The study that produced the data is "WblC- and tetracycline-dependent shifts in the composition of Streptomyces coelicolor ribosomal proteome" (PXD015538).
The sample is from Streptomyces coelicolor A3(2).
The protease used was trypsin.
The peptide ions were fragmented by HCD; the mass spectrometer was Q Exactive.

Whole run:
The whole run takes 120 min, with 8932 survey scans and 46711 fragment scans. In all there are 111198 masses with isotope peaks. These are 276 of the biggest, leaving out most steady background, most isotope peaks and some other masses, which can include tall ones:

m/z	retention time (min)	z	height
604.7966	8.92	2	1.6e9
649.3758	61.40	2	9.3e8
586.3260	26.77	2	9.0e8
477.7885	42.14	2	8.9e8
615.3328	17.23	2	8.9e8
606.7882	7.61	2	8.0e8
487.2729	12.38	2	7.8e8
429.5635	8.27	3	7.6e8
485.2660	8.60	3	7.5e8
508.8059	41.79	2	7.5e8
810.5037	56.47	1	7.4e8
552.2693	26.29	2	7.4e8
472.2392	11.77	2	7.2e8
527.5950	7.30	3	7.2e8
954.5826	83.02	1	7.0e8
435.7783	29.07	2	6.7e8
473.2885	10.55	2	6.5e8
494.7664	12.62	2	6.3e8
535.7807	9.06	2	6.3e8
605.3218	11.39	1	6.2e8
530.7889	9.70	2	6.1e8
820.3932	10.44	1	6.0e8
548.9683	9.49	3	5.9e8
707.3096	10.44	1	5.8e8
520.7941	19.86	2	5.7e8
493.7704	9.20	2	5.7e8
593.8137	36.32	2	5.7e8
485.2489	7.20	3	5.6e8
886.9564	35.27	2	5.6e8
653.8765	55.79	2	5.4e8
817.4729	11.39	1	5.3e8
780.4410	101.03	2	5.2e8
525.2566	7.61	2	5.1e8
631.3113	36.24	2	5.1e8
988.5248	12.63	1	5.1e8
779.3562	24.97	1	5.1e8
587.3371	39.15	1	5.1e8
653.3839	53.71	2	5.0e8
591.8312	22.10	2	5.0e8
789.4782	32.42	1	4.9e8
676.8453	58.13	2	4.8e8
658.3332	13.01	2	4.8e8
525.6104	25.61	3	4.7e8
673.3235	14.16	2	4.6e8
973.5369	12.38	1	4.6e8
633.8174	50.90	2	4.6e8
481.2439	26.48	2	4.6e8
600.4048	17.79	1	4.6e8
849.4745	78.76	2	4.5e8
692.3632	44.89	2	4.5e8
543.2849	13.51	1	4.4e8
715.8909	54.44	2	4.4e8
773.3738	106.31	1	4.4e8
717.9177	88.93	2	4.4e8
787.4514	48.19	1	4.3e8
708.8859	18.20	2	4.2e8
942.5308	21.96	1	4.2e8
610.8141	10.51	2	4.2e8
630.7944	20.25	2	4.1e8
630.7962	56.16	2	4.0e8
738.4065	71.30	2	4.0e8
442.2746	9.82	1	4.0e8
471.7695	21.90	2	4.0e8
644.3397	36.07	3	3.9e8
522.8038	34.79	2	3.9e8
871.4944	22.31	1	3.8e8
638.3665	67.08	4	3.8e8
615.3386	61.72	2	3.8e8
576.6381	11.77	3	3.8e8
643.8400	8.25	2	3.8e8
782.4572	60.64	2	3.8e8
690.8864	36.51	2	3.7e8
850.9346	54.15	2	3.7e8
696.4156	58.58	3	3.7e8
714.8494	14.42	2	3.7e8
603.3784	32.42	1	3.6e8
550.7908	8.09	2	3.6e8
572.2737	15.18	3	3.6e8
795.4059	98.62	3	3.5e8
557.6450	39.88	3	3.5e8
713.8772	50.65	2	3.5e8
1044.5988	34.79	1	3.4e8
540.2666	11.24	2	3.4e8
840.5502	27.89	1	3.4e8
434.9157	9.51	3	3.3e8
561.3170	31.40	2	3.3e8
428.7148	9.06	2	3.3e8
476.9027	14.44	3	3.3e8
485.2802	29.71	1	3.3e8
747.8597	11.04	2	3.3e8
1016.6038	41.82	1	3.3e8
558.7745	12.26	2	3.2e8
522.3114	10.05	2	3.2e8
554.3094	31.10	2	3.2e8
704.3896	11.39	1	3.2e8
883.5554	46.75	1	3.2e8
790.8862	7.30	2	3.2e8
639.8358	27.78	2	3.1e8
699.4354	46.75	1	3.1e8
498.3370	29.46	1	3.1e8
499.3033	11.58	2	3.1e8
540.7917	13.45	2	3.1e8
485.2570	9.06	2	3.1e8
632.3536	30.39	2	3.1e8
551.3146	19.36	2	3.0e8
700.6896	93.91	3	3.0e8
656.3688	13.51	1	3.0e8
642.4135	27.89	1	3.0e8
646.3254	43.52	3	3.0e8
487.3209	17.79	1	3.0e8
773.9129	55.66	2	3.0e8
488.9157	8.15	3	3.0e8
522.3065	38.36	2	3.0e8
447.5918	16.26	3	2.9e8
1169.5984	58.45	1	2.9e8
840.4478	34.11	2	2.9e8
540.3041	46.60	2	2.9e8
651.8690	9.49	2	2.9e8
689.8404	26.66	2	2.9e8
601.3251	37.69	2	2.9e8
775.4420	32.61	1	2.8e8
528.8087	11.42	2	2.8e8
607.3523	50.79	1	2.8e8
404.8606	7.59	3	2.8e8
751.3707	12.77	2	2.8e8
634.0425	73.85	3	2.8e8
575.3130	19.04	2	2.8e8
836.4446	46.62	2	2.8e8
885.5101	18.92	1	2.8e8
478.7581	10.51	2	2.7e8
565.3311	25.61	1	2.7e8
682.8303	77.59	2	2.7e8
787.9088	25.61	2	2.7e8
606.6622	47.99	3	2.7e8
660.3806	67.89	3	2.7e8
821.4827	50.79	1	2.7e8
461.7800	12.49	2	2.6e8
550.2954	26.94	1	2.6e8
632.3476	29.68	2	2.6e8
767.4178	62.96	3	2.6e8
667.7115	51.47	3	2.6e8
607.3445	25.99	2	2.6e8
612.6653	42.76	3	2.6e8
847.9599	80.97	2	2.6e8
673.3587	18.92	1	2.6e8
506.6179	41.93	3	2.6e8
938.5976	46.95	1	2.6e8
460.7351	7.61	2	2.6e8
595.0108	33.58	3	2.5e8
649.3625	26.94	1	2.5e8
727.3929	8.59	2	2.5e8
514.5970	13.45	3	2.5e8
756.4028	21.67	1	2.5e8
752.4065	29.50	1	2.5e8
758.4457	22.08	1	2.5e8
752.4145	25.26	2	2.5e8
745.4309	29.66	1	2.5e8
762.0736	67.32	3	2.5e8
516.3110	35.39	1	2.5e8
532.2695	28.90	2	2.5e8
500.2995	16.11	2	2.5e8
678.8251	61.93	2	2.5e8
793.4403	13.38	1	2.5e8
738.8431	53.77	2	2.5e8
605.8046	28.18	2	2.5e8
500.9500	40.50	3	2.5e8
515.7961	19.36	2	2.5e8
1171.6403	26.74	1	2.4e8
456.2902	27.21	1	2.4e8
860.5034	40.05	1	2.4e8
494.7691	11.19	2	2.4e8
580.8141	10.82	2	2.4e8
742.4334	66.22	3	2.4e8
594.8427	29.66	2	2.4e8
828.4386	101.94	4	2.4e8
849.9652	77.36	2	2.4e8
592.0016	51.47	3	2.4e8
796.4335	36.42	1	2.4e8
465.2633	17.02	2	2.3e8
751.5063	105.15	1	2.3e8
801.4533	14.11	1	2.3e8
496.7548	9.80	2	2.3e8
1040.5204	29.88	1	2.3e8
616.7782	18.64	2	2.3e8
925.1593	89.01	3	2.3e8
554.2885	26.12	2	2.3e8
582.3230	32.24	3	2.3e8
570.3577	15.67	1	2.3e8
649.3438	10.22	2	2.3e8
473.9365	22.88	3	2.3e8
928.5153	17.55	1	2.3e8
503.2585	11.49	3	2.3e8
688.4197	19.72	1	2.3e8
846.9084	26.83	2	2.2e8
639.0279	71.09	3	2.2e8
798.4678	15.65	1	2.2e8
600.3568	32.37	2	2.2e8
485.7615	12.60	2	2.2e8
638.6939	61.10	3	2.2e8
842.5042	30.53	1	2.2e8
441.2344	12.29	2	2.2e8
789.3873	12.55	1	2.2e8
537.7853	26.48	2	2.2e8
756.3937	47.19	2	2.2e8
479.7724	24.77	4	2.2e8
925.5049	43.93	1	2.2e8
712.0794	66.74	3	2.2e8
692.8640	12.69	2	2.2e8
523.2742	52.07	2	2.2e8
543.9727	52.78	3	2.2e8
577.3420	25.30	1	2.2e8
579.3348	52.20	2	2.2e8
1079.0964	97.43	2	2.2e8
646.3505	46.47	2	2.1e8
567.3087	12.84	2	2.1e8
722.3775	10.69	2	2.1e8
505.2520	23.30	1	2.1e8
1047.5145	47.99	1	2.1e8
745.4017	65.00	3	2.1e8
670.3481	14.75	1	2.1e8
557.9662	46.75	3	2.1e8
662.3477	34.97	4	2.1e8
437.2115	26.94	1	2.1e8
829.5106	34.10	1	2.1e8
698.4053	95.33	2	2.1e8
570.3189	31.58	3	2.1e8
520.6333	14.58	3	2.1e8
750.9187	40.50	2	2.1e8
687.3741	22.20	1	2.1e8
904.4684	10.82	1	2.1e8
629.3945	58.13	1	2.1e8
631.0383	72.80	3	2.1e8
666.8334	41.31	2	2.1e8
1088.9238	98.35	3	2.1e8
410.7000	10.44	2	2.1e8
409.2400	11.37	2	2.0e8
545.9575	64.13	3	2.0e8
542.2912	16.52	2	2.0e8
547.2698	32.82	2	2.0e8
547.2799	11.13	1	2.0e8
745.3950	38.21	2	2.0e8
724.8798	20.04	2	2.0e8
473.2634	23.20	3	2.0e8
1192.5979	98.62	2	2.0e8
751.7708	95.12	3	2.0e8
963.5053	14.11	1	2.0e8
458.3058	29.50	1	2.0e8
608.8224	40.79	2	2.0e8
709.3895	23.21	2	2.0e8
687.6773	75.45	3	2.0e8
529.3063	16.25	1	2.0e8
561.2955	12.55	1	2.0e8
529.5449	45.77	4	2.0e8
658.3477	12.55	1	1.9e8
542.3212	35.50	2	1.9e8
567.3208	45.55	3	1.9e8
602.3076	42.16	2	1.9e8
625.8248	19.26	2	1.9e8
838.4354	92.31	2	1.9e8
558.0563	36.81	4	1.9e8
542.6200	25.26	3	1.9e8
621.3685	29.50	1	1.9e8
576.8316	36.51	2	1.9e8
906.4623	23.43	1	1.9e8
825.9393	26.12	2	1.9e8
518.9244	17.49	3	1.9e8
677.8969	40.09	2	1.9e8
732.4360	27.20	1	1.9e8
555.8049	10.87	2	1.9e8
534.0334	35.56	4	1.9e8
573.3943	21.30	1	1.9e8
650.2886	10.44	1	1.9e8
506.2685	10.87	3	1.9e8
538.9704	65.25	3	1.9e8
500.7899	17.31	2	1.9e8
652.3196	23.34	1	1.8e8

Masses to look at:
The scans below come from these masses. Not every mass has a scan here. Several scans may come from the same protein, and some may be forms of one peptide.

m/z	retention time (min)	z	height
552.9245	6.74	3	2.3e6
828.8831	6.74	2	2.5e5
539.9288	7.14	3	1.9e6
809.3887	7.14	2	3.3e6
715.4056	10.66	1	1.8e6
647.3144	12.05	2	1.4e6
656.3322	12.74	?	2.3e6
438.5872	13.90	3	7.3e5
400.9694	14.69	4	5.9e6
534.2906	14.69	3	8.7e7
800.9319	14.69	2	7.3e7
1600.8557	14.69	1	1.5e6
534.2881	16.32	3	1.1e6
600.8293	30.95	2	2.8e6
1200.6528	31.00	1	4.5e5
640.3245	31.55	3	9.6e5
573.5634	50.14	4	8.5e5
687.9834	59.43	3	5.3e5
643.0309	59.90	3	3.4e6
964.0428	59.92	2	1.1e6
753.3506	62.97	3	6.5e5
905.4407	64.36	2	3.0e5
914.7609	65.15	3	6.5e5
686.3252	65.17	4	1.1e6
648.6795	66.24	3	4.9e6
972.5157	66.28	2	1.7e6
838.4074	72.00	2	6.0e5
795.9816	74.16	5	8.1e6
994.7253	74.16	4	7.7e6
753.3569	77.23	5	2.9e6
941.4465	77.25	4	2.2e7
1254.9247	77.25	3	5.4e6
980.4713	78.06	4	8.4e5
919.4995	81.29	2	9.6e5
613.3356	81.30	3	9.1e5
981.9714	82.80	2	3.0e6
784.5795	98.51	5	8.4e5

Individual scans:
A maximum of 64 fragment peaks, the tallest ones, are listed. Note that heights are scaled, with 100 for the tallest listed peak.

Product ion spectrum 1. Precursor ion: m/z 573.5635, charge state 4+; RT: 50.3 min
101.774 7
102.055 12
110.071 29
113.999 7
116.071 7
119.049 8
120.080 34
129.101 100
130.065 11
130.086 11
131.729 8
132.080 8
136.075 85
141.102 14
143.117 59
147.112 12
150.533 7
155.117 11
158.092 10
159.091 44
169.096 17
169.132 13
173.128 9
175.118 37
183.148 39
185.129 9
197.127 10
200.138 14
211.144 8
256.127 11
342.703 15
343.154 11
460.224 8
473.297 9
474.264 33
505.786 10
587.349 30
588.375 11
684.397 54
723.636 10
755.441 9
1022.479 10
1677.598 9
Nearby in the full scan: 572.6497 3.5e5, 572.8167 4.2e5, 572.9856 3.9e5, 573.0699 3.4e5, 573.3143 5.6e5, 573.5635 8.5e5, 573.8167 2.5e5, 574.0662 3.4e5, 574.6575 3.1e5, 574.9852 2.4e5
Best candidate: no reliable match

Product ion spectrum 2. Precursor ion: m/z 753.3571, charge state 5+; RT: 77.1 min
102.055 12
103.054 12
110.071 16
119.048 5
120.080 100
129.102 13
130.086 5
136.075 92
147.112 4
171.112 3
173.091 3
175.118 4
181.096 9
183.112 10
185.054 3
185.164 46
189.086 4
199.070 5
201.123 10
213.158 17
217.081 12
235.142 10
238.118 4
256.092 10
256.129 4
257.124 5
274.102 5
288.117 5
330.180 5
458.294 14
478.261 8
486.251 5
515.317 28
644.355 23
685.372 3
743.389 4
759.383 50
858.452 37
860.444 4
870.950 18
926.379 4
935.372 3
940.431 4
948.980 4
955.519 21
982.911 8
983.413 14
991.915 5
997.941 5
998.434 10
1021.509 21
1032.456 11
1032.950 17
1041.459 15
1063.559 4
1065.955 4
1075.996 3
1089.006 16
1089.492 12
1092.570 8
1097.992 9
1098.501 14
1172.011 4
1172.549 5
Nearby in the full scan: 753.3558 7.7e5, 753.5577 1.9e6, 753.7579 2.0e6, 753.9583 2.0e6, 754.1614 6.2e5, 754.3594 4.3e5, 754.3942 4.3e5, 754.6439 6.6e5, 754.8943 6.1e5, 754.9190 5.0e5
Best candidate: VLDSAIANAAHNYDHTDADSLFISEAYVDEGPTLK (probable, 90%)
From: Large ribosomal subunit protein uL22 (rplV, Q9L0D5)
Fragment annotation: {"y1": 147.112, "y4": 458.294, "y5": 515.317, "y6": 644.355, "y7": 759.383, "y8": 858.452, "y9": 1021.509, "y10": 1092.570, "b2": 213.158, "b5": 486.251, "b11": 1063.559, "b18^2": 940.431, "b19^2": 997.941, "b20^2": 1041.459, "b21^2": 1097.992, "y1-H2O": 129.102, "y1-NH3": 130.086, "b20-H2O^2": 1032.456, "b20-NH3^2": 1032.950, "b21-H2O^2": 1089.006, "b21-NH3^2": 1089.492, "a2": 185.164, "internal-SL-H2O": 183.112, "internal-TD-CO": 189.086, "internal-TD-H2O": 199.070, "internal-SL": 201.123, "internal-TD": 217.081, "internal-GPT-H2O": 238.118, "internal-DSA-H2O": 256.092, "internal-GPT": 256.129, "internal-ANA": 257.124, "internal-DSA": 274.102, "internal-TDA": 288.117, "imm E": 102.055, "imm H": 110.071, "imm F": 120.080, "imm Y": 136.075, "b21^2 13C": 1098.501}

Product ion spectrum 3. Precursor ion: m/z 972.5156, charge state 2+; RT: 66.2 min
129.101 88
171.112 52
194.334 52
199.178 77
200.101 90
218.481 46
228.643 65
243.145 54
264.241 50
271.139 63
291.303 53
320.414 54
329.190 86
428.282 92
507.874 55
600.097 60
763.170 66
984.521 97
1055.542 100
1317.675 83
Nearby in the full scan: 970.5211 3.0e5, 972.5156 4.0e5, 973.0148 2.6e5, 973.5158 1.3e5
Best candidate: AAGALTAAYVAGFAGSHPLAK (probable, 90%)
From: Membrane protein (SCO2887, Q9KZR4)
Fragment annotation: {"y4": 428.282, "y10": 984.521, "y11": 1055.542, "y13": 1317.675, "b3": 200.101, "b4": 271.139, "y1-H2O": 129.101, "a4": 243.145}

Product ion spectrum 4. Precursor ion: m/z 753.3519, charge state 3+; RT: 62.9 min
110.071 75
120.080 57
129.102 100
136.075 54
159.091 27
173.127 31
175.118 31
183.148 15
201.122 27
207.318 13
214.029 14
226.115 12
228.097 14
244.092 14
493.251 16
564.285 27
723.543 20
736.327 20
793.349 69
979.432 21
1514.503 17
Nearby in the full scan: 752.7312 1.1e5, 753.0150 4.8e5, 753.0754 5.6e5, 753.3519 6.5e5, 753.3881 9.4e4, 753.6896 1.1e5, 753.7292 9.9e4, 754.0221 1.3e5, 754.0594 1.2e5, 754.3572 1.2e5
Best candidate: LSTSGTFIHGNYWGGDAFGNR at M+1 (probable, 90%)
From: Lipoprotein (SCO5458, Q9L1E7)
Fragment annotation: {"y1": 175.118, "y4": 493.251, "y5": 564.285, "y7": 736.327, "y8": 793.349, "y9": 979.432, "b2": 201.122, "a2": 173.127, "internal-GDA": 244.092, "imm H": 110.071, "imm F": 120.080, "imm Y": 136.075, "imm W": 159.091}

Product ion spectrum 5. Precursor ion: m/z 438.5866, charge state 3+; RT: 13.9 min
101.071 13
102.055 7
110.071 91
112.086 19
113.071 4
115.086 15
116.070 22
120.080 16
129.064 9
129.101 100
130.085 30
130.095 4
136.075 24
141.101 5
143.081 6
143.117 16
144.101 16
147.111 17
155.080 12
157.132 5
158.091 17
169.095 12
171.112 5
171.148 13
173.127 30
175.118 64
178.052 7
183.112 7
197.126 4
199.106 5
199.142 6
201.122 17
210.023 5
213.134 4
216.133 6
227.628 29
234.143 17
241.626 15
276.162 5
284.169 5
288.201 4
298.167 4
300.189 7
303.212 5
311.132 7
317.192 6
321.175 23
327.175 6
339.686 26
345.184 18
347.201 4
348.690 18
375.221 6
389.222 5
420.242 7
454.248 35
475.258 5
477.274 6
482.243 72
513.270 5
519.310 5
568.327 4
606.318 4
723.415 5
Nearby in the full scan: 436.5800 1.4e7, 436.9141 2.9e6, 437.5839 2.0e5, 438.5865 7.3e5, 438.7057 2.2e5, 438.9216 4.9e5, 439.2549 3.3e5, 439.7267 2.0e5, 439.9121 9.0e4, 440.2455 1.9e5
Best candidate: RTSHITVVVSSK (confident, 99%)
From: Large ribosomal subunit protein uL22 (rplV, Q9L0D5)
Fragment annotation: {"y1": 147.111, "y2": 234.143, "y3": 321.175, "y4": 420.242, "y5": 519.310, "b3": 345.184, "b4": 482.243, "b4^2": 241.626, "b5^2": 298.167, "b6^2": 348.690, "y1-H2O": 129.101, "y1-NH3": 130.085, "y2-H2O": 216.133, "b3-H2O": 327.175, "b6-H2O^2": 339.686, "b7-H2O^2": 389.222, "a3": 317.192, "a4": 454.248, "internal-TVV": 300.189, "imm H": 110.071, "imm R-NH3": 112.086}

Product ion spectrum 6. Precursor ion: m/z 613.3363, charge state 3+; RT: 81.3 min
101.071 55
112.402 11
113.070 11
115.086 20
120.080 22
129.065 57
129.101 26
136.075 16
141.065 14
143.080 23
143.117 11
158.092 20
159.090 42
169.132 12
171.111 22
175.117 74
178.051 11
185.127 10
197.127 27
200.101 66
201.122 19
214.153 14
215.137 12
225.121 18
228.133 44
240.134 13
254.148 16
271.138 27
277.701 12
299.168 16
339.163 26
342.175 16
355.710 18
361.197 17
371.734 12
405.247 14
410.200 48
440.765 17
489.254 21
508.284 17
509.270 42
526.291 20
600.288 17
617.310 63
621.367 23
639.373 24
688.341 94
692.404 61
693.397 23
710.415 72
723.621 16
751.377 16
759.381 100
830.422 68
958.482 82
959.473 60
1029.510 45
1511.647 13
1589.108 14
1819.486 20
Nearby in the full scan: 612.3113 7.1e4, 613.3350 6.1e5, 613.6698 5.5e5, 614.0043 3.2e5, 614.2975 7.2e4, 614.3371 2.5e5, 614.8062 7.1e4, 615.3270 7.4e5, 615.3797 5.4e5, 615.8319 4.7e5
Best candidate: QLGGAVLAVAGAAAAQQWR (confident, 99%)
From: Membrane protein (SCO2887, Q9KZR4)
Fragment annotation: {"y1": 175.117, "y2": 361.197, "y3": 489.254, "y4": 617.310, "y5": 688.341, "y6": 759.381, "y7": 830.422, "y9": 958.482, "y10": 1029.510, "b3": 299.168, "b6": 526.291, "b7": 639.373, "b8": 710.415, "y1-NH3": 158.092, "y4-NH3": 600.288, "b2-NH3": 225.121, "b4-NH3": 339.163, "b5-NH3": 410.200, "b6-H2O": 508.284, "b6-NH3": 509.270, "b7-H2O": 621.367, "b8-H2O": 692.404, "b8-NH3": 693.397, "a1": 101.071, "a2": 214.153, "internal-AA-CO": 115.086, "internal-GA": 129.065, "internal-AA": 143.080, "internal-LG-CO": 143.117, "internal-LG": 171.111, "internal-LA": 185.127, "internal-AQ": 200.101, "internal-LGG": 228.133, "internal-AAQ": 271.138, "internal-AAAQ": 342.175, "imm W": 159.090}

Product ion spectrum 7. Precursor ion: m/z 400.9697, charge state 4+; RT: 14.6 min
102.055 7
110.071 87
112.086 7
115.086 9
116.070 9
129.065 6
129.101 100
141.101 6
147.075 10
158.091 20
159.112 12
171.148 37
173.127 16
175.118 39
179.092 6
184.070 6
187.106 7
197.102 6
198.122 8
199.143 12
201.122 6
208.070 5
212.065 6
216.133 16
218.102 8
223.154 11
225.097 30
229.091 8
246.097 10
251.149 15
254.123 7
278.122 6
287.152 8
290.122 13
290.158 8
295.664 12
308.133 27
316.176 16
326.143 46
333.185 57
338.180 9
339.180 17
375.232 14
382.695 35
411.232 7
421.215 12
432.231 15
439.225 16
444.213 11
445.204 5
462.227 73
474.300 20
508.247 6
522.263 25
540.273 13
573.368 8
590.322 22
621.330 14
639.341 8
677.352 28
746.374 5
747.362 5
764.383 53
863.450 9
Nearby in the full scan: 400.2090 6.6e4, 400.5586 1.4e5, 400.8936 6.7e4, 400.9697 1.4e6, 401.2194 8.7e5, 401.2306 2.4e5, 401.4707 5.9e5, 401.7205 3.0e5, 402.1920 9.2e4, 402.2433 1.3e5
Best candidate: TSHITVVVSSKEGTR (confident, 99%)
From: Large ribosomal subunit protein uL22 (rplV, Q9L0D5)
Fragment annotation: {"y1": 175.118, "y3": 333.185, "y4": 462.227, "y5": 590.322, "y5^2": 295.664, "y6": 677.352, "y6^2": 339.180, "y7": 764.383, "y7^2": 382.695, "y8": 863.450, "y8^2": 432.231, "b3": 326.143, "b4": 439.225, "b5": 540.273, "b6": 639.341, "y1-NH3": 158.091, "y4-H2O": 444.213, "y4-NH3": 445.204, "y5-NH3^2": 287.152, "y7-H2O": 746.374, "y7-NH3": 747.362, "b3-H2O": 308.133, "b4-H2O": 421.215, "b5-H2O": 522.263, "b6-H2O": 621.330, "a4": 411.232, "internal-VS-CO": 159.112, "internal-VV-CO": 171.148, "internal-TV-CO": 173.127, "internal-VS": 187.106, "internal-SH-CO": 197.102, "internal-SK-H2O": 198.122, "internal-VV": 199.143, "internal-TV": 201.122, "internal-SK": 216.133, "internal-HI-CO": 223.154, "internal-SH": 225.097, "internal-HI": 251.149, "internal-SHI": 338.180, "imm E": 102.055, "imm H": 110.071, "imm R-NH3": 112.086}

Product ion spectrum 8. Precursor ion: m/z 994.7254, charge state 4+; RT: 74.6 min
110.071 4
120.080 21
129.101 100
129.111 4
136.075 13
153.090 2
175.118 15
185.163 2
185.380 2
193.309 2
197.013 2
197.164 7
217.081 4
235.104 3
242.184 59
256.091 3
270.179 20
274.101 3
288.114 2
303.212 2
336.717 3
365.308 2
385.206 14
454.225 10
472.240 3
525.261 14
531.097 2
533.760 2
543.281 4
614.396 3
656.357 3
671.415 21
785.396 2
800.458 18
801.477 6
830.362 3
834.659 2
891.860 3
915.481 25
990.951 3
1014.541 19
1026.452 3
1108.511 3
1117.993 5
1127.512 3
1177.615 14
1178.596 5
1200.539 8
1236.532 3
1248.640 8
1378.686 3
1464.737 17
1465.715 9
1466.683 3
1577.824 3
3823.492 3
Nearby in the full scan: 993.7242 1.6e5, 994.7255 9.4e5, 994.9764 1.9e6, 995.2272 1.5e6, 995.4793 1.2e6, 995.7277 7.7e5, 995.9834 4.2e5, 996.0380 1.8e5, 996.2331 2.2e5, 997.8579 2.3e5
Best candidate: (+57.02)-VLDSAIANAAHNYDHTDADSLFISEAYVDEGPTLKR (possible, 40%); other (possible, 60%)
From: Large ribosomal subunit protein uL22 (rplV, Q9L0D5), if the peptide is right
Fragment annotation: {"y1": 175.118, "y2": 303.212, "y5": 614.396, "y6": 671.415, "y7": 800.458, "y8": 915.481, "y9": 1014.541, "y10": 1177.615, "y11": 1248.640, "y13": 1464.737, "y14": 1577.824, "b2": 270.179, "b3": 385.206, "b4": 472.240, "b5": 543.281, "b6": 656.357, "b19^2": 1026.452, "b4-H2O": 454.225, "b5-H2O": 525.261, "b21-NH3^2": 1117.993, "a1": 129.101, "a2": 242.184, "internal-TD": 217.081, "internal-AY": 235.104, "internal-DSA-H2O": 256.091, "internal-DSA": 274.101, "imm H": 110.071, "imm F": 120.080, "imm Y": 136.075}

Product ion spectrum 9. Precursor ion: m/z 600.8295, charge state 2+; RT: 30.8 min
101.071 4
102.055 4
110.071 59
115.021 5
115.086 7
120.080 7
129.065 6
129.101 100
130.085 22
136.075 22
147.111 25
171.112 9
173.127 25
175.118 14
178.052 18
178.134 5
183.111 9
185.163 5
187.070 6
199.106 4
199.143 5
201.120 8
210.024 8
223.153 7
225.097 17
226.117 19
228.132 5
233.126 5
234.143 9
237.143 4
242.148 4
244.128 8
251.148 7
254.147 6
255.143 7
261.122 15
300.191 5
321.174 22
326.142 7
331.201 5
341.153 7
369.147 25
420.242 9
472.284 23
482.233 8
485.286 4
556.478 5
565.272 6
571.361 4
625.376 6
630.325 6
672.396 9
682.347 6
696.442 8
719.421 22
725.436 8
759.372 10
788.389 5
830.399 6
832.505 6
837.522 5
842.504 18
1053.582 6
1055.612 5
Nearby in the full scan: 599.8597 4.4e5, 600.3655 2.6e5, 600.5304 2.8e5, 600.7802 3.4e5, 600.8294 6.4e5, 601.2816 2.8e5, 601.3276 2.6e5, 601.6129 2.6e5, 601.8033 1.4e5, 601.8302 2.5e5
Against scan 5, the neutral mass is about 113.09 Da lighter. The peaks in common include that scan's y1, y2, y3 and y4. Shifted by that mass: scan 5's b4 to 369.147 (b3 here).
Best candidate: (+43.01)-TSHITVVVSSK (probable, 85%); other (unlikely, 15%)
From: Large ribosomal subunit protein uL22 (rplV, Q9L0D5)
Fragment annotation: {"y1": 147.111, "y2": 234.143, "y3": 321.174, "y4": 420.242, "y7": 719.421, "y8": 832.505, "y9^2": 485.286, "b3": 369.147, "b4": 482.233, "b6": 682.347, "y1-H2O": 129.101, "y1-NH3": 130.085, "b5-H2O": 565.272, "a3": 341.153, "internal-TVV": 300.191, "imm H": 110.071}

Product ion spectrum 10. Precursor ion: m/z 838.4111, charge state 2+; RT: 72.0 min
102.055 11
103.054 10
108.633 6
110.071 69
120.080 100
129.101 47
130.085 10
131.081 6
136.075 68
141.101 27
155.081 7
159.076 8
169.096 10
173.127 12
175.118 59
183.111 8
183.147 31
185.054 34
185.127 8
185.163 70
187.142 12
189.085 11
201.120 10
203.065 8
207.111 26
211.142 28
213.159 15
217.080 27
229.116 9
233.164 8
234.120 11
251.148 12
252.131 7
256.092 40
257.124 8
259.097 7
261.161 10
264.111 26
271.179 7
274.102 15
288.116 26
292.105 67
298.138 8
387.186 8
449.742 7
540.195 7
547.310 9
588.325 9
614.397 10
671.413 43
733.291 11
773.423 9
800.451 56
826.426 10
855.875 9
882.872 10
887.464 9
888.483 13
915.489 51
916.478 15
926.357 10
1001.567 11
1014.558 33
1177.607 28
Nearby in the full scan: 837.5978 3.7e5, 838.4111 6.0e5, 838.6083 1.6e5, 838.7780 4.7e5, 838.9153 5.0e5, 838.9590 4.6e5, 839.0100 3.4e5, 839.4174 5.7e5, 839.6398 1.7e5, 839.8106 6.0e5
Best candidate: no confident match

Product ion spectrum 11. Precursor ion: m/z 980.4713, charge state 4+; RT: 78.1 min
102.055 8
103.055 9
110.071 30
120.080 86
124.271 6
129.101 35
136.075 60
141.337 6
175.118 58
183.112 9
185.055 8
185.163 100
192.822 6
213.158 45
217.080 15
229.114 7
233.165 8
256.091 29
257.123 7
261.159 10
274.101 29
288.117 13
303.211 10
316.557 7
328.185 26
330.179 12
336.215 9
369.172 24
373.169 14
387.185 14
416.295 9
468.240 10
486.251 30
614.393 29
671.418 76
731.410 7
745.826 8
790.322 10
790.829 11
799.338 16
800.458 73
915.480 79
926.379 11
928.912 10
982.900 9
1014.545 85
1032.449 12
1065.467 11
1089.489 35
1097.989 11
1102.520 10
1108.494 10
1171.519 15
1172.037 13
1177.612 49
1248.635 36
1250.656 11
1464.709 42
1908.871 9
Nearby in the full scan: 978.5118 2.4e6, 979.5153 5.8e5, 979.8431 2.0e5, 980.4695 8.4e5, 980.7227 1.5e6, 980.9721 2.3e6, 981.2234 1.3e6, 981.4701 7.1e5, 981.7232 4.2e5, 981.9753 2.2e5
Relative to scan 2, the neutral mass is about 156.11 Da heavier. Shared peaks include scan 2's b2, b5 and b21^2. Shifted by that mass: scan 2's y1 to 303.211 (y2 here), y4 to 614.393 (y5 here), y5 to 671.418 (y6 here), y6 to 800.458 (y7 here), y7 to 915.480 (y8 here).
Best candidate: VLDSAIANAAHNYDHTDADSLFISEAYVDEGPTLKR (probable, 90%)
From: Large ribosomal subunit protein uL22 (rplV, Q9L0D5)
Fragment annotation: {"y1": 175.118, "y2": 303.211, "y3": 416.295, "y5": 614.393, "y6": 671.418, "y6^2": 336.215, "y7": 800.458, "y8": 915.480, "y9": 1014.545, "y11": 1248.635, "y13": 1464.709, "b2": 213.158, "b3": 328.185, "b5": 486.251, "b12": 1177.612, "b21^2": 1097.989, "b22^2": 1171.519, "b5-H2O": 468.240, "b20-H2O^2": 1032.449, "b21-NH3^2": 1089.489, "a2": 185.163, "internal-TD": 217.080, "internal-LD": 229.114, "internal-LF-CO": 233.165, "internal-DSA-H2O": 256.091, "internal-ANA": 257.123, "internal-LF": 261.159, "internal-DSA": 274.101, "internal-TDA": 288.117, "internal-LDSA": 387.185, "imm E": 102.055, "imm H": 110.071, "imm F": 120.080, "imm Y": 136.075}

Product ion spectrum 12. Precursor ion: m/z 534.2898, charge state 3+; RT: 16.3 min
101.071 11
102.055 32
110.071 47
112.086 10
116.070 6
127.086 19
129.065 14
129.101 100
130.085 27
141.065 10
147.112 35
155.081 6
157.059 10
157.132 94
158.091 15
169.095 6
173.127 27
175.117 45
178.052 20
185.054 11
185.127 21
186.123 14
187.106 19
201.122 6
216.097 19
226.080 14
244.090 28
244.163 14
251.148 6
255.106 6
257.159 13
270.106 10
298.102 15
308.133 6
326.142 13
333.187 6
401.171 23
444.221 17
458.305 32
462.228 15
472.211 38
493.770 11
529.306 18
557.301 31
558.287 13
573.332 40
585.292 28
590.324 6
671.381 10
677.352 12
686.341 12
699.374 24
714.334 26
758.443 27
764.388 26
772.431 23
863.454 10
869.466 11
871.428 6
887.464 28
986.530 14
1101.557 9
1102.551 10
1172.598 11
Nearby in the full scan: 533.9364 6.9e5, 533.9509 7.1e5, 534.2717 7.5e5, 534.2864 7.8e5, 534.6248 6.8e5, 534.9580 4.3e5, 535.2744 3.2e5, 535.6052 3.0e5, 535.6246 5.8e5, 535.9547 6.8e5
The same neutral mass as scan 7, at another charge, but 2 min later. Shared peaks include scan 7's b3, y1, y3, y4, y5, y6, y7 and y8.
Best candidate: TSHITVVVSSKEGTR (confident, 99%)
From: Large ribosomal subunit protein uL22 (rplV, Q9L0D5)
Fragment annotation: {"y1": 175.117, "y3": 333.187, "y4": 462.228, "y5": 590.324, "y6": 677.352, "y7": 764.388, "y8": 863.454, "b3": 326.142, "y1-NH3": 158.091, "y4-H2O": 444.221, "b3-H2O": 308.133, "imm E": 102.055, "imm H": 110.071, "imm R-NH3": 112.086}
Probably mixed in: ALNEADVDNNRGALK/3 at m/z 533.94, with y1 147.112, b2 185.127, y8 887.464, y9 986.530, y10 1101.557, y11 1172.598

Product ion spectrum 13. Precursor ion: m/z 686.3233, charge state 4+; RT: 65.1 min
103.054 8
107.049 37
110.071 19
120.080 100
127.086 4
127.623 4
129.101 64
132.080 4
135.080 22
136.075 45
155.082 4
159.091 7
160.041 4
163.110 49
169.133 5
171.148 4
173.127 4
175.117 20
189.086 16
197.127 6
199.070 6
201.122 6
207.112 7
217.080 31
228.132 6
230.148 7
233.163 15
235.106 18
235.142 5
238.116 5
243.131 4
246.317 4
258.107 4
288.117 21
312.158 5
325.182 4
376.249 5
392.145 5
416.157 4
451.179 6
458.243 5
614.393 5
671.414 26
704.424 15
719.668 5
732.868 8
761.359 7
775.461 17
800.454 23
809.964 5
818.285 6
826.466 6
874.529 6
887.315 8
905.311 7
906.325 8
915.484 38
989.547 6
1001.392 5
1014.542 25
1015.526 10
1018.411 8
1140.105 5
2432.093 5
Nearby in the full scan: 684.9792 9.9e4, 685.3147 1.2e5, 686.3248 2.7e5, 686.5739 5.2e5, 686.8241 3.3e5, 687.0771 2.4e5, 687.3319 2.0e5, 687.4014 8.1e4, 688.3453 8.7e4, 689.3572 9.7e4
Against scan 11, this peptide measures about 1176.59 Da lighter. The peaks in common include scan 11's y1, y5, y6, y7, y8 and y9.
Best candidate: YDHTDADSLFISEAYVDEGPTLKR (probable, 90%)
From: Large ribosomal subunit protein uL22 (rplV, Q9L0D5)
Fragment annotation: {"y1": 175.117, "y5": 614.393, "y6": 671.414, "y7": 800.454, "y8": 915.484, "y8^2": 458.243, "y9": 1014.542, "y13^2": 732.868, "b3": 416.157, "b7": 818.285, "b8": 905.311, "b9": 1018.411, "b8-H2O": 887.315, "internal-GP-CO": 127.086, "internal-GP": 155.082, "internal-SL-CO": 173.127, "internal-TD-CO": 189.086, "internal-TD-H2O": 199.070, "internal-SL": 201.122, "internal-AY-CO": 207.112, "internal-TD": 217.080, "internal-AY": 235.106, "internal-TDA": 288.117, "internal-SEAY": 451.179, "imm H": 110.071, "imm F": 120.080, "imm Y": 136.075}

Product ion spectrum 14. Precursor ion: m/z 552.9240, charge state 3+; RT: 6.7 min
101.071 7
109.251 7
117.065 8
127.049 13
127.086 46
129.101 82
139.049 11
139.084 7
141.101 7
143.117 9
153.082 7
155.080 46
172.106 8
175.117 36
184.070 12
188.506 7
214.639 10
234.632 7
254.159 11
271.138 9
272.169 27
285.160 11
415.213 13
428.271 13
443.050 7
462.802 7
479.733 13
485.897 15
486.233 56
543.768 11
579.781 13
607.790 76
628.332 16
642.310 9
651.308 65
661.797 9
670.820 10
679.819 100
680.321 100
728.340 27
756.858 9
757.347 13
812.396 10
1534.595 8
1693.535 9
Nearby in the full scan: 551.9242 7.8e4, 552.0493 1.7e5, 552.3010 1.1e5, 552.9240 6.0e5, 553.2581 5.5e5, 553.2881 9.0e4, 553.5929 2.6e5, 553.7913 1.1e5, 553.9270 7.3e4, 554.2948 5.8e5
Best candidate: GSGPGSGAQEGSAADRPR (confident, 99%)
From: Uncharacterized protein (SCO1771, Q9S229)
Fragment annotation: {"y1": 175.117, "y2": 272.169, "y3": 428.271, "y3^2": 214.639, "y8^2": 415.213, "y9^2": 479.733, "y10^2": 543.768, "y12^2": 607.790, "y13^2": 651.308, "y14^2": 679.819, "y15^2": 728.340, "y15^3": 485.897, "y16^2": 756.858, "y2-H2O": 254.159, "y8-NH3": 812.396, "y13-H2O^2": 642.310, "y14-H2O^2": 670.820, "b2-H2O": 127.049, "b3-H2O": 184.070, "a2": 117.065, "internal-GP-CO": 127.086, "internal-GP": 155.080, "imm Q": 101.071, "y14^2 13C": 680.321}

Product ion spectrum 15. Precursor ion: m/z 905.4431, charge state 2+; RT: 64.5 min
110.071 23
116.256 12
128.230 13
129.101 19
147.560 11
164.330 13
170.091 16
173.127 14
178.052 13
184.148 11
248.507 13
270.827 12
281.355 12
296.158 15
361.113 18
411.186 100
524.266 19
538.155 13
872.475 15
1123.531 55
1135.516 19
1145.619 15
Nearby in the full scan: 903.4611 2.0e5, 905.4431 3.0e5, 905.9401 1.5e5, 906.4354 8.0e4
Best candidate: (-17.03)-QIADLYPAYPYDRNK (probable, 90%)
From: Penicillin acylase (SCO3184, Q8CJX4)
Fragment annotation: {"y9": 1123.531, "b3": 296.158, "b4": 411.186, "b5": 524.266, "y1-H2O": 129.101}

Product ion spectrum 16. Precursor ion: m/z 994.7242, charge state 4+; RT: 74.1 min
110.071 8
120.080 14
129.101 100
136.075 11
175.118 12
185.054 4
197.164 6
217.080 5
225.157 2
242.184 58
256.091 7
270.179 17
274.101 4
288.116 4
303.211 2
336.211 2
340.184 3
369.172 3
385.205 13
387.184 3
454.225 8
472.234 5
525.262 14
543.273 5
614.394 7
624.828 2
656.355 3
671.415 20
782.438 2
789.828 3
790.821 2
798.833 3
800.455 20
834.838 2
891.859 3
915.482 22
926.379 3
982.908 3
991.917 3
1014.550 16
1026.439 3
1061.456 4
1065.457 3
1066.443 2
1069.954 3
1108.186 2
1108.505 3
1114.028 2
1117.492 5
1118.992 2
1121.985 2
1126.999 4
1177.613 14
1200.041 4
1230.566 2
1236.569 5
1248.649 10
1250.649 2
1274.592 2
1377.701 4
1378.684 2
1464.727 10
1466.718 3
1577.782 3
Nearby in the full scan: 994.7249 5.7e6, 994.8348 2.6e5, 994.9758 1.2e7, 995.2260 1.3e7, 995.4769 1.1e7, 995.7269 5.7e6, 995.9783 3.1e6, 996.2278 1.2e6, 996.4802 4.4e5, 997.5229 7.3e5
Against scan 11, this peptide measures about 57.01 Da heavier. Recurring here: scan 11's y5, y6, y6^2, y7, y8, y9, y11 and y13. Moved by the same mass, divided by the ion's charge: that scan's b3 to 385.205, b5 to 543.273, b22^2 to 1200.041.
Best candidate: (+57.02)-VLDSAIANAAHNYDHTDADSLFISEAYVDEGPTLKR (likely, 70%); other (unlikely, 30%)
From: Large ribosomal subunit protein uL22 (rplV, Q9L0D5), if the peptide is right
Fragment annotation: {"y1": 175.118, "y2": 303.211, "y5": 614.394, "y6": 671.415, "y6^2": 336.211, "y7": 800.455, "y8": 915.482, "y9": 1014.550, "y10": 1177.613, "y11": 1248.649, "y11^2": 624.828, "y12": 1377.701, "y13": 1464.727, "b2": 270.179, "b3": 385.205, "b4": 472.234, "b5": 543.273, "b6": 656.355, "b19^2": 1026.439, "b20^2": 1069.954, "b22^2": 1200.041, "y7-H2O": 782.438, "b4-H2O": 454.225, "b5-H2O": 525.262, "b20-NH3^2": 1061.456, "b21-H2O^2": 1117.492, "a1": 129.101, "a2": 242.184, "internal-TD": 217.080, "internal-DSA-H2O": 256.091, "internal-DSA": 274.101, "internal-TDA": 288.116, "internal-LDSA": 387.184, "imm H": 110.071, "imm F": 120.080, "imm Y": 136.075}

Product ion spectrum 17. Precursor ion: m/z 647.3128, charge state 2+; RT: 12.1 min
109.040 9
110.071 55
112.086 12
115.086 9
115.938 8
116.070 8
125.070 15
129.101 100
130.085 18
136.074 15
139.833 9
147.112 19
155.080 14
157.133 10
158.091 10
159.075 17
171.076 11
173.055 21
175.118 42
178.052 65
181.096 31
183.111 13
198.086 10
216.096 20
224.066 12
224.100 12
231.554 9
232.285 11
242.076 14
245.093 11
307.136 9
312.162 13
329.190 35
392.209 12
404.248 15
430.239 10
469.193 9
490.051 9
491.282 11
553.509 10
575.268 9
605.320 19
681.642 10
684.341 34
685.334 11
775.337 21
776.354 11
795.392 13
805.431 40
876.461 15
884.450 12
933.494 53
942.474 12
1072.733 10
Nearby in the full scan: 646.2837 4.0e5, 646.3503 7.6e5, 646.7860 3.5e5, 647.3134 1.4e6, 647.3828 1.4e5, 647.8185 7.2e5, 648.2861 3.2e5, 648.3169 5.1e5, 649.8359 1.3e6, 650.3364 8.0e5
Best candidate: DGSTGASINSTGVK (confident, 99%)
From: Lipoprotein (SCO3194, Q9KYV1)
Fragment annotation: {"y1": 147.112, "y4": 404.248, "y5": 491.282, "y6": 605.320, "y8": 805.431, "y9": 876.461, "y10": 933.494, "b2": 173.055, "y1-H2O": 129.101, "y1-NH3": 130.085, "b3-H2O": 242.076, "internal-GAS-H2O": 198.086, "internal-GAS": 216.096}

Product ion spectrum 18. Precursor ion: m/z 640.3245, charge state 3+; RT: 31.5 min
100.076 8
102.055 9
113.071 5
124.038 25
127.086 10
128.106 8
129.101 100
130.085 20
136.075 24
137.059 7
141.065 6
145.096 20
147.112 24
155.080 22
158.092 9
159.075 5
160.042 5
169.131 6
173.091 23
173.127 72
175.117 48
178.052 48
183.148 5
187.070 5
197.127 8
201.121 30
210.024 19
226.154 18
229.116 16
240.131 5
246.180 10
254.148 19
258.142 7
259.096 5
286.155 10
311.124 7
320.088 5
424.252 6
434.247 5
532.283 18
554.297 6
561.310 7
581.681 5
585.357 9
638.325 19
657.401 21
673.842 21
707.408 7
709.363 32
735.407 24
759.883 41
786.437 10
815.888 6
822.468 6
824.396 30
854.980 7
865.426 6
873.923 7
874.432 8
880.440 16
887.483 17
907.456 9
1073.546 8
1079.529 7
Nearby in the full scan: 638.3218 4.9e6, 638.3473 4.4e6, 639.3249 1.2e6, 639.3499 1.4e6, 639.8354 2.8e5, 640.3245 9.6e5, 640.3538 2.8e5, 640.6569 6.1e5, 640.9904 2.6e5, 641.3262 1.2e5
Best candidate: ATVETAAPDRGDGYGVALR (confident, 99%)
From: Penicillin acylase (SCO3184, Q8CJX4)
Fragment annotation: {"y1": 175.117, "y7": 735.407, "y9": 907.456, "y10^2": 532.283, "y12^2": 638.325, "y13^2": 673.842, "y14^2": 709.363, "y15^2": 759.883, "y16^2": 824.396, "y17^2": 873.923, "b2": 173.091, "y1-NH3": 158.092, "y16-NH3^2": 815.888, "y17-NH3^2": 865.426, "b2-H2O": 155.080, "b3-H2O": 254.148, "a2": 145.096, "internal-AAP": 240.131, "imm E": 102.055, "imm Y": 136.075, "y17^2 13C": 874.432}

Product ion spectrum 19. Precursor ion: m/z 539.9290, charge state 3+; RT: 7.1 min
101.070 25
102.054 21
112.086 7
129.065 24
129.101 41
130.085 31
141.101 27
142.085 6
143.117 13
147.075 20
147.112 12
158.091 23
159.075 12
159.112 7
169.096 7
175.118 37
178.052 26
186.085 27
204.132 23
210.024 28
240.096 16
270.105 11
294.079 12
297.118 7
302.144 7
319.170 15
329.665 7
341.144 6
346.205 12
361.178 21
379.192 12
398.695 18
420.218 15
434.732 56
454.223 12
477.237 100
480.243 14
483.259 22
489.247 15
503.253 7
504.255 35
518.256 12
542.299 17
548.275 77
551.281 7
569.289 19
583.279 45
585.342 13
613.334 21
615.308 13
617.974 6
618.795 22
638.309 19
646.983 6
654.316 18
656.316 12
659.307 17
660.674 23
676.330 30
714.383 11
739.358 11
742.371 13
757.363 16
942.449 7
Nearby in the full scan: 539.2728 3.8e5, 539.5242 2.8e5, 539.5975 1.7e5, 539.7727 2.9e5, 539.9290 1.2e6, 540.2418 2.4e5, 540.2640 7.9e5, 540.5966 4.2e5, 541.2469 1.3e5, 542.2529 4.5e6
Best candidate: PPTTTASTGQQAGTSGR (confident, 99%)
From: Penicillin acylase (SCO3184, Q8CJX4)
Fragment annotation: {"y1": 175.118, "y3": 319.170, "y4": 420.218, "y5": 477.237, "y6": 548.275, "y7": 676.330, "b6": 569.289, "b7": 656.316, "b8": 757.363, "b10": 942.449, "y1-NH3": 158.091, "y3-NH3": 302.144, "y7-NH3": 659.307, "y7-H2O^2": 329.665, "b4-H2O": 379.192, "b5-H2O": 480.243, "b6-H2O": 551.281, "b7-H2O": 638.309, "b8-H2O": 739.358, "imm Q": 101.070, "imm R-NH3": 112.086}

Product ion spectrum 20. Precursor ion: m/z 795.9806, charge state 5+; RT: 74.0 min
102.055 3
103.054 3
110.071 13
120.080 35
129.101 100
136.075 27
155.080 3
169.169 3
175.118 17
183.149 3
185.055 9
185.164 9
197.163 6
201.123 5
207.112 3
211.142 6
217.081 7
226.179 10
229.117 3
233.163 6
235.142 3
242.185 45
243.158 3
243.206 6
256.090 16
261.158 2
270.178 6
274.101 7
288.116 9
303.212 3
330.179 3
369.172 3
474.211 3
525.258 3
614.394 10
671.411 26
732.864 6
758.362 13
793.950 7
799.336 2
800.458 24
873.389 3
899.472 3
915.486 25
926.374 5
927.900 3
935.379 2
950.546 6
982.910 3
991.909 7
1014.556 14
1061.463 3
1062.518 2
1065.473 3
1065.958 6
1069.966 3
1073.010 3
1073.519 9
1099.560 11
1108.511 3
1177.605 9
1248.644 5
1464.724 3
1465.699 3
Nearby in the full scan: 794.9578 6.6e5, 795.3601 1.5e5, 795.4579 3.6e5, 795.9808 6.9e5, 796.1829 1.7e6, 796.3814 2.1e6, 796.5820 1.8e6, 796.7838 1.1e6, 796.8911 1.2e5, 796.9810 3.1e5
Best candidate: (+57.02)-VLDSAIANAAHNYDHTDADSLFISEAYVDEGPTLKR (unlikely, 35%); other (likely, 65%)
From: Large ribosomal subunit protein uL22 (rplV, Q9L0D5), if the peptide is right
Fragment annotation: {"y1": 175.118, "y2": 303.212, "y5": 614.394, "y6": 671.411, "y7": 800.458, "y8": 915.486, "y9": 1014.556, "y10": 1177.605, "y11": 1248.644, "y13": 1464.724, "y13^2": 732.864, "b2": 270.178, "b20^2": 1069.966, "b5-H2O": 525.258, "b20-NH3^2": 1061.463, "a1": 129.101, "a2": 242.185, "internal-GP": 155.080, "internal-SL": 201.123, "internal-TD": 217.081, "internal-LD": 229.117, "internal-LF-CO": 233.163, "internal-DSA-H2O": 256.090, "internal-LF": 261.158, "internal-DSA": 274.101, "internal-TDA": 288.116, "imm E": 102.055, "imm H": 110.071, "imm F": 120.080, "imm Y": 136.075}

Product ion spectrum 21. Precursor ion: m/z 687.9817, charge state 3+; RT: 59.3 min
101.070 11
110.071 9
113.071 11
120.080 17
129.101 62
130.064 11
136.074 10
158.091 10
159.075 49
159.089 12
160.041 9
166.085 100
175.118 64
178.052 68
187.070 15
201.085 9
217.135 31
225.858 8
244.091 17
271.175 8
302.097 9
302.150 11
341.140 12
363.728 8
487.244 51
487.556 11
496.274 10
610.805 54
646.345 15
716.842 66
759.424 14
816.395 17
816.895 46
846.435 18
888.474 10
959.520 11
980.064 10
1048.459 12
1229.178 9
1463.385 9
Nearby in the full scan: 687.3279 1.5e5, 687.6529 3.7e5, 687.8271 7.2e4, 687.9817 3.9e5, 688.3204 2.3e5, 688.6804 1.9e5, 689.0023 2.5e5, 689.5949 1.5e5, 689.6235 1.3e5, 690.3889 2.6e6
Best candidate: DADQAQPDGGDRWFEVVR at M+1 (probable, 90%)
From: Penicillin acylase (SCO3184, Q8CJX4)
Fragment annotation: {"y1": 175.118, "y7^2": 496.274, "y10^2": 610.805, "y12^2": 716.842, "y14^2": 816.395, "b2": 187.070, "b3": 302.097, "y1-NH3": 158.091, "a2": 159.075, "imm Q": 101.070, "imm F": 120.080, "imm W": 159.089, "y14^2 13C": 816.895}

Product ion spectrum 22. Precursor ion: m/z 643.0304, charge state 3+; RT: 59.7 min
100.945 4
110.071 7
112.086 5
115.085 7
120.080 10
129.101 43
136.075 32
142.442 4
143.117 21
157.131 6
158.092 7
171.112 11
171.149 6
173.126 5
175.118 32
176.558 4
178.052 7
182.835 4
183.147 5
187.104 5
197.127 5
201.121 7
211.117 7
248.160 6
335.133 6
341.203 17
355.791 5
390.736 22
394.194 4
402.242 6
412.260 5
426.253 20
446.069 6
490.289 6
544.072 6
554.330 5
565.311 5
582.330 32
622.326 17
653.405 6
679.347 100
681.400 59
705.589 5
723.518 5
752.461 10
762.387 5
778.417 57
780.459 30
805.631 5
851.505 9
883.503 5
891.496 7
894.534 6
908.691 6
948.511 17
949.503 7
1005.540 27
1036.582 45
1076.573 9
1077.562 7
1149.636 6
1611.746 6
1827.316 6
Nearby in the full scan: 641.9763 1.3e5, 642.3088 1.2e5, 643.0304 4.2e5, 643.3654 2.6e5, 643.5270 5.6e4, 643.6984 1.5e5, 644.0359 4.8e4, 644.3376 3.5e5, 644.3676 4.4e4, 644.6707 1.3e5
Best candidate: ARVPSAVVAAGGLVGGYGVAR (confident, 99%)
From: Membrane protein (SCO2887, Q9KZR4)
Fragment annotation: {"y1": 175.118, "y4": 402.242, "y5": 565.311, "y6": 622.326, "y7": 679.347, "y8": 778.417, "y9": 891.496, "y10": 948.511, "y11": 1005.540, "y12": 1076.573, "b6": 582.330, "b7": 681.400, "b7^2": 341.203, "b8": 780.459, "b8^2": 390.736, "b9": 851.505, "b9^2": 426.253, "b11^2": 490.289, "b12": 1036.582, "y1-NH3": 158.092, "b2-NH3": 211.117, "a7": 653.405, "internal-AV-CO": 143.117, "internal-AV": 171.112, "internal-VP": 197.127, "internal-GGYG": 335.133, "imm R-NH3": 112.086, "imm Y": 136.075}

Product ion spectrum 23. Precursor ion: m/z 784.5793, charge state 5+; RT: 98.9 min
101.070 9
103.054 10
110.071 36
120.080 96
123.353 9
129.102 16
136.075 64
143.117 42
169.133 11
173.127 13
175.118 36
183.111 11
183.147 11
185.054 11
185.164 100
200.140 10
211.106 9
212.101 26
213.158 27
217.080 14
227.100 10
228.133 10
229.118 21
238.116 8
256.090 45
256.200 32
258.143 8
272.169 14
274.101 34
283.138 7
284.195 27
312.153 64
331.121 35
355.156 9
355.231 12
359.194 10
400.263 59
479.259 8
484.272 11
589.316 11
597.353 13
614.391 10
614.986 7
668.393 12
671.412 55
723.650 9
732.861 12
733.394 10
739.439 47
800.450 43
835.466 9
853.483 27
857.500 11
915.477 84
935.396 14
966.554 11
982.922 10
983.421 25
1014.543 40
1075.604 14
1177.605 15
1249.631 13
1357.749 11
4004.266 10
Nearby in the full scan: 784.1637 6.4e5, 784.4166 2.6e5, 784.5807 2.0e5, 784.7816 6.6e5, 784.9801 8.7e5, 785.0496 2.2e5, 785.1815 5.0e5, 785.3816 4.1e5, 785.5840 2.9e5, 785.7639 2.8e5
The same neutral mass as scan 11, in a different charge state, but 21 min later. The peaks in common include that scan's b2, b12, y1, y5, y6, y7, y8 and y9.
Best candidate: VLDSAIANAAHNYDHTDADSLFISEAYVDEGPTLKR (probable, 90%)
From: Large ribosomal subunit protein uL22 (rplV, Q9L0D5)
Fragment annotation: {"y1": 175.118, "y5": 614.391, "y6": 671.412, "y7": 800.450, "y8": 915.477, "y9": 1014.543, "y10^2": 589.316, "y13^2": 732.861, "b2": 213.158, "b12": 1177.605, "y3-NH3^2": 200.140, "y5-NH3": 597.353, "a2": 185.164, "internal-TD": 217.080, "internal-DSA-H2O": 256.090, "internal-DSA": 274.101, "imm H": 110.071, "imm F": 120.080, "imm Y": 136.075}

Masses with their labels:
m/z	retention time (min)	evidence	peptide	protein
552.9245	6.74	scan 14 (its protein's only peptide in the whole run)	GSGPGSGAQEGSAADRPR	Uncharacterized protein (Q9S229) (rests on one peptide)
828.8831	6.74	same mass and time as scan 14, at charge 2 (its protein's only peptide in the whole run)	GSGPGSGAQEGSAADRPR	Uncharacterized protein (Q9S229) (rests on one peptide)
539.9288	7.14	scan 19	PPTTTASTGQQAGTSGR	Penicillin acylase (Q8CJX4)
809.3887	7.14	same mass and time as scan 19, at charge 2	PPTTTASTGQQAGTSGR	Penicillin acylase (Q8CJX4)
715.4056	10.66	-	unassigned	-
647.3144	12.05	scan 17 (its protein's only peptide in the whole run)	DGSTGASINSTGVK	Lipoprotein (Q9KYV1) (rests on one peptide)
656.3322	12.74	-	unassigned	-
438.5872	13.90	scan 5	RTSHITVVVSSK	rplV
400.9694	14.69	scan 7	TSHITVVVSSKEGTR	rplV
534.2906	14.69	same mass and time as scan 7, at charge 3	TSHITVVVSSKEGTR	rplV
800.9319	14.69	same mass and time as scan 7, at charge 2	TSHITVVVSSKEGTR	rplV
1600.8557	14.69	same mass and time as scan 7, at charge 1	TSHITVVVSSKEGTR	rplV
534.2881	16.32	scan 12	TSHITVVVSSKEGTR	rplV
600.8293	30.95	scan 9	(+43.01)-TSHITVVVSSK	rplV
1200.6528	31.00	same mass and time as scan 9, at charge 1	(+43.01)-TSHITVVVSSK	rplV
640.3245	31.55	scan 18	ATVETAAPDRGDGYGVALR	Penicillin acylase (Q8CJX4)
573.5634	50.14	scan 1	unassigned	-
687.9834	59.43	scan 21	DADQAQPDGGDRWFEVVR at M+1	Penicillin acylase (Q8CJX4)
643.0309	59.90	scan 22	ARVPSAVVAAGGLVGGYGVAR	Membrane protein (Q9KZR4)
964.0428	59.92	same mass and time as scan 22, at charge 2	ARVPSAVVAAGGLVGGYGVAR	Membrane protein (Q9KZR4)
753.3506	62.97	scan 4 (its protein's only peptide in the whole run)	LSTSGTFIHGNYWGGDAFGNR at M+1	Lipoprotein (Q9L1E7) (rests on one peptide)
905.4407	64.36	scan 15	(-17.03)-QIADLYPAYPYDRNK	Penicillin acylase (Q8CJX4)
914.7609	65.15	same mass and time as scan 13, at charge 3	YDHTDADSLFISEAYVDEGPTLKR	rplV
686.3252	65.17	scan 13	YDHTDADSLFISEAYVDEGPTLKR	rplV
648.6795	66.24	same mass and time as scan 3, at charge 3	AAGALTAAYVAGFAGSHPLAK	Membrane protein (Q9KZR4)
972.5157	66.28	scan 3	AAGALTAAYVAGFAGSHPLAK	Membrane protein (Q9KZR4)
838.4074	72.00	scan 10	unassigned	-
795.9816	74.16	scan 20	(+57.02)-VLDSAIANAAHNYDHTDADSLFISEAYVDEGPTLKR (only a guess)	rplV, if the peptide is right
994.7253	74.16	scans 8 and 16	(+57.02)-VLDSAIANAAHNYDHTDADSLFISEAYVDEGPTLKR (uncertain)	rplV, if the peptide is right
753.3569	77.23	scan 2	VLDSAIANAAHNYDHTDADSLFISEAYVDEGPTLK	rplV
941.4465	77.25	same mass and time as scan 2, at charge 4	VLDSAIANAAHNYDHTDADSLFISEAYVDEGPTLK	rplV
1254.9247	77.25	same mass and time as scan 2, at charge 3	VLDSAIANAAHNYDHTDADSLFISEAYVDEGPTLK	rplV
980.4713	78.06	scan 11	VLDSAIANAAHNYDHTDADSLFISEAYVDEGPTLKR	rplV
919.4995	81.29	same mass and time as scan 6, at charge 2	QLGGAVLAVAGAAAAQQWR	Membrane protein (Q9KZR4)
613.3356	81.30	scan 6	QLGGAVLAVAGAAAAQQWR	Membrane protein (Q9KZR4)
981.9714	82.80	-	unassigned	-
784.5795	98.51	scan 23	VLDSAIANAAHNYDHTDADSLFISEAYVDEGPTLKR	rplV

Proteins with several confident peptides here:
- Scans 2, 5, 7, 9, 11, 12, 13 and 23: 6 peptides of Large ribosomal subunit protein uL22 (rplV, Q9L0D5). These scans cover residues 50-85 and 100-115 of its 115 residues. Scans 8, 16 and 20 may belong here too.
- Scans 3, 6 and 22: 3 peptides of Membrane protein (SCO2887, Q9KZR4). These scans cover residues 2-22, 28-46 and 53-73 of its 100 residues.
- Scans 15, 18, 19 and 21: 4 peptides of Penicillin acylase (SCO3184, Q8CJX4). These scans cover residues 2-18, 234-248, 475-493 and 744-761 of its 936 residues.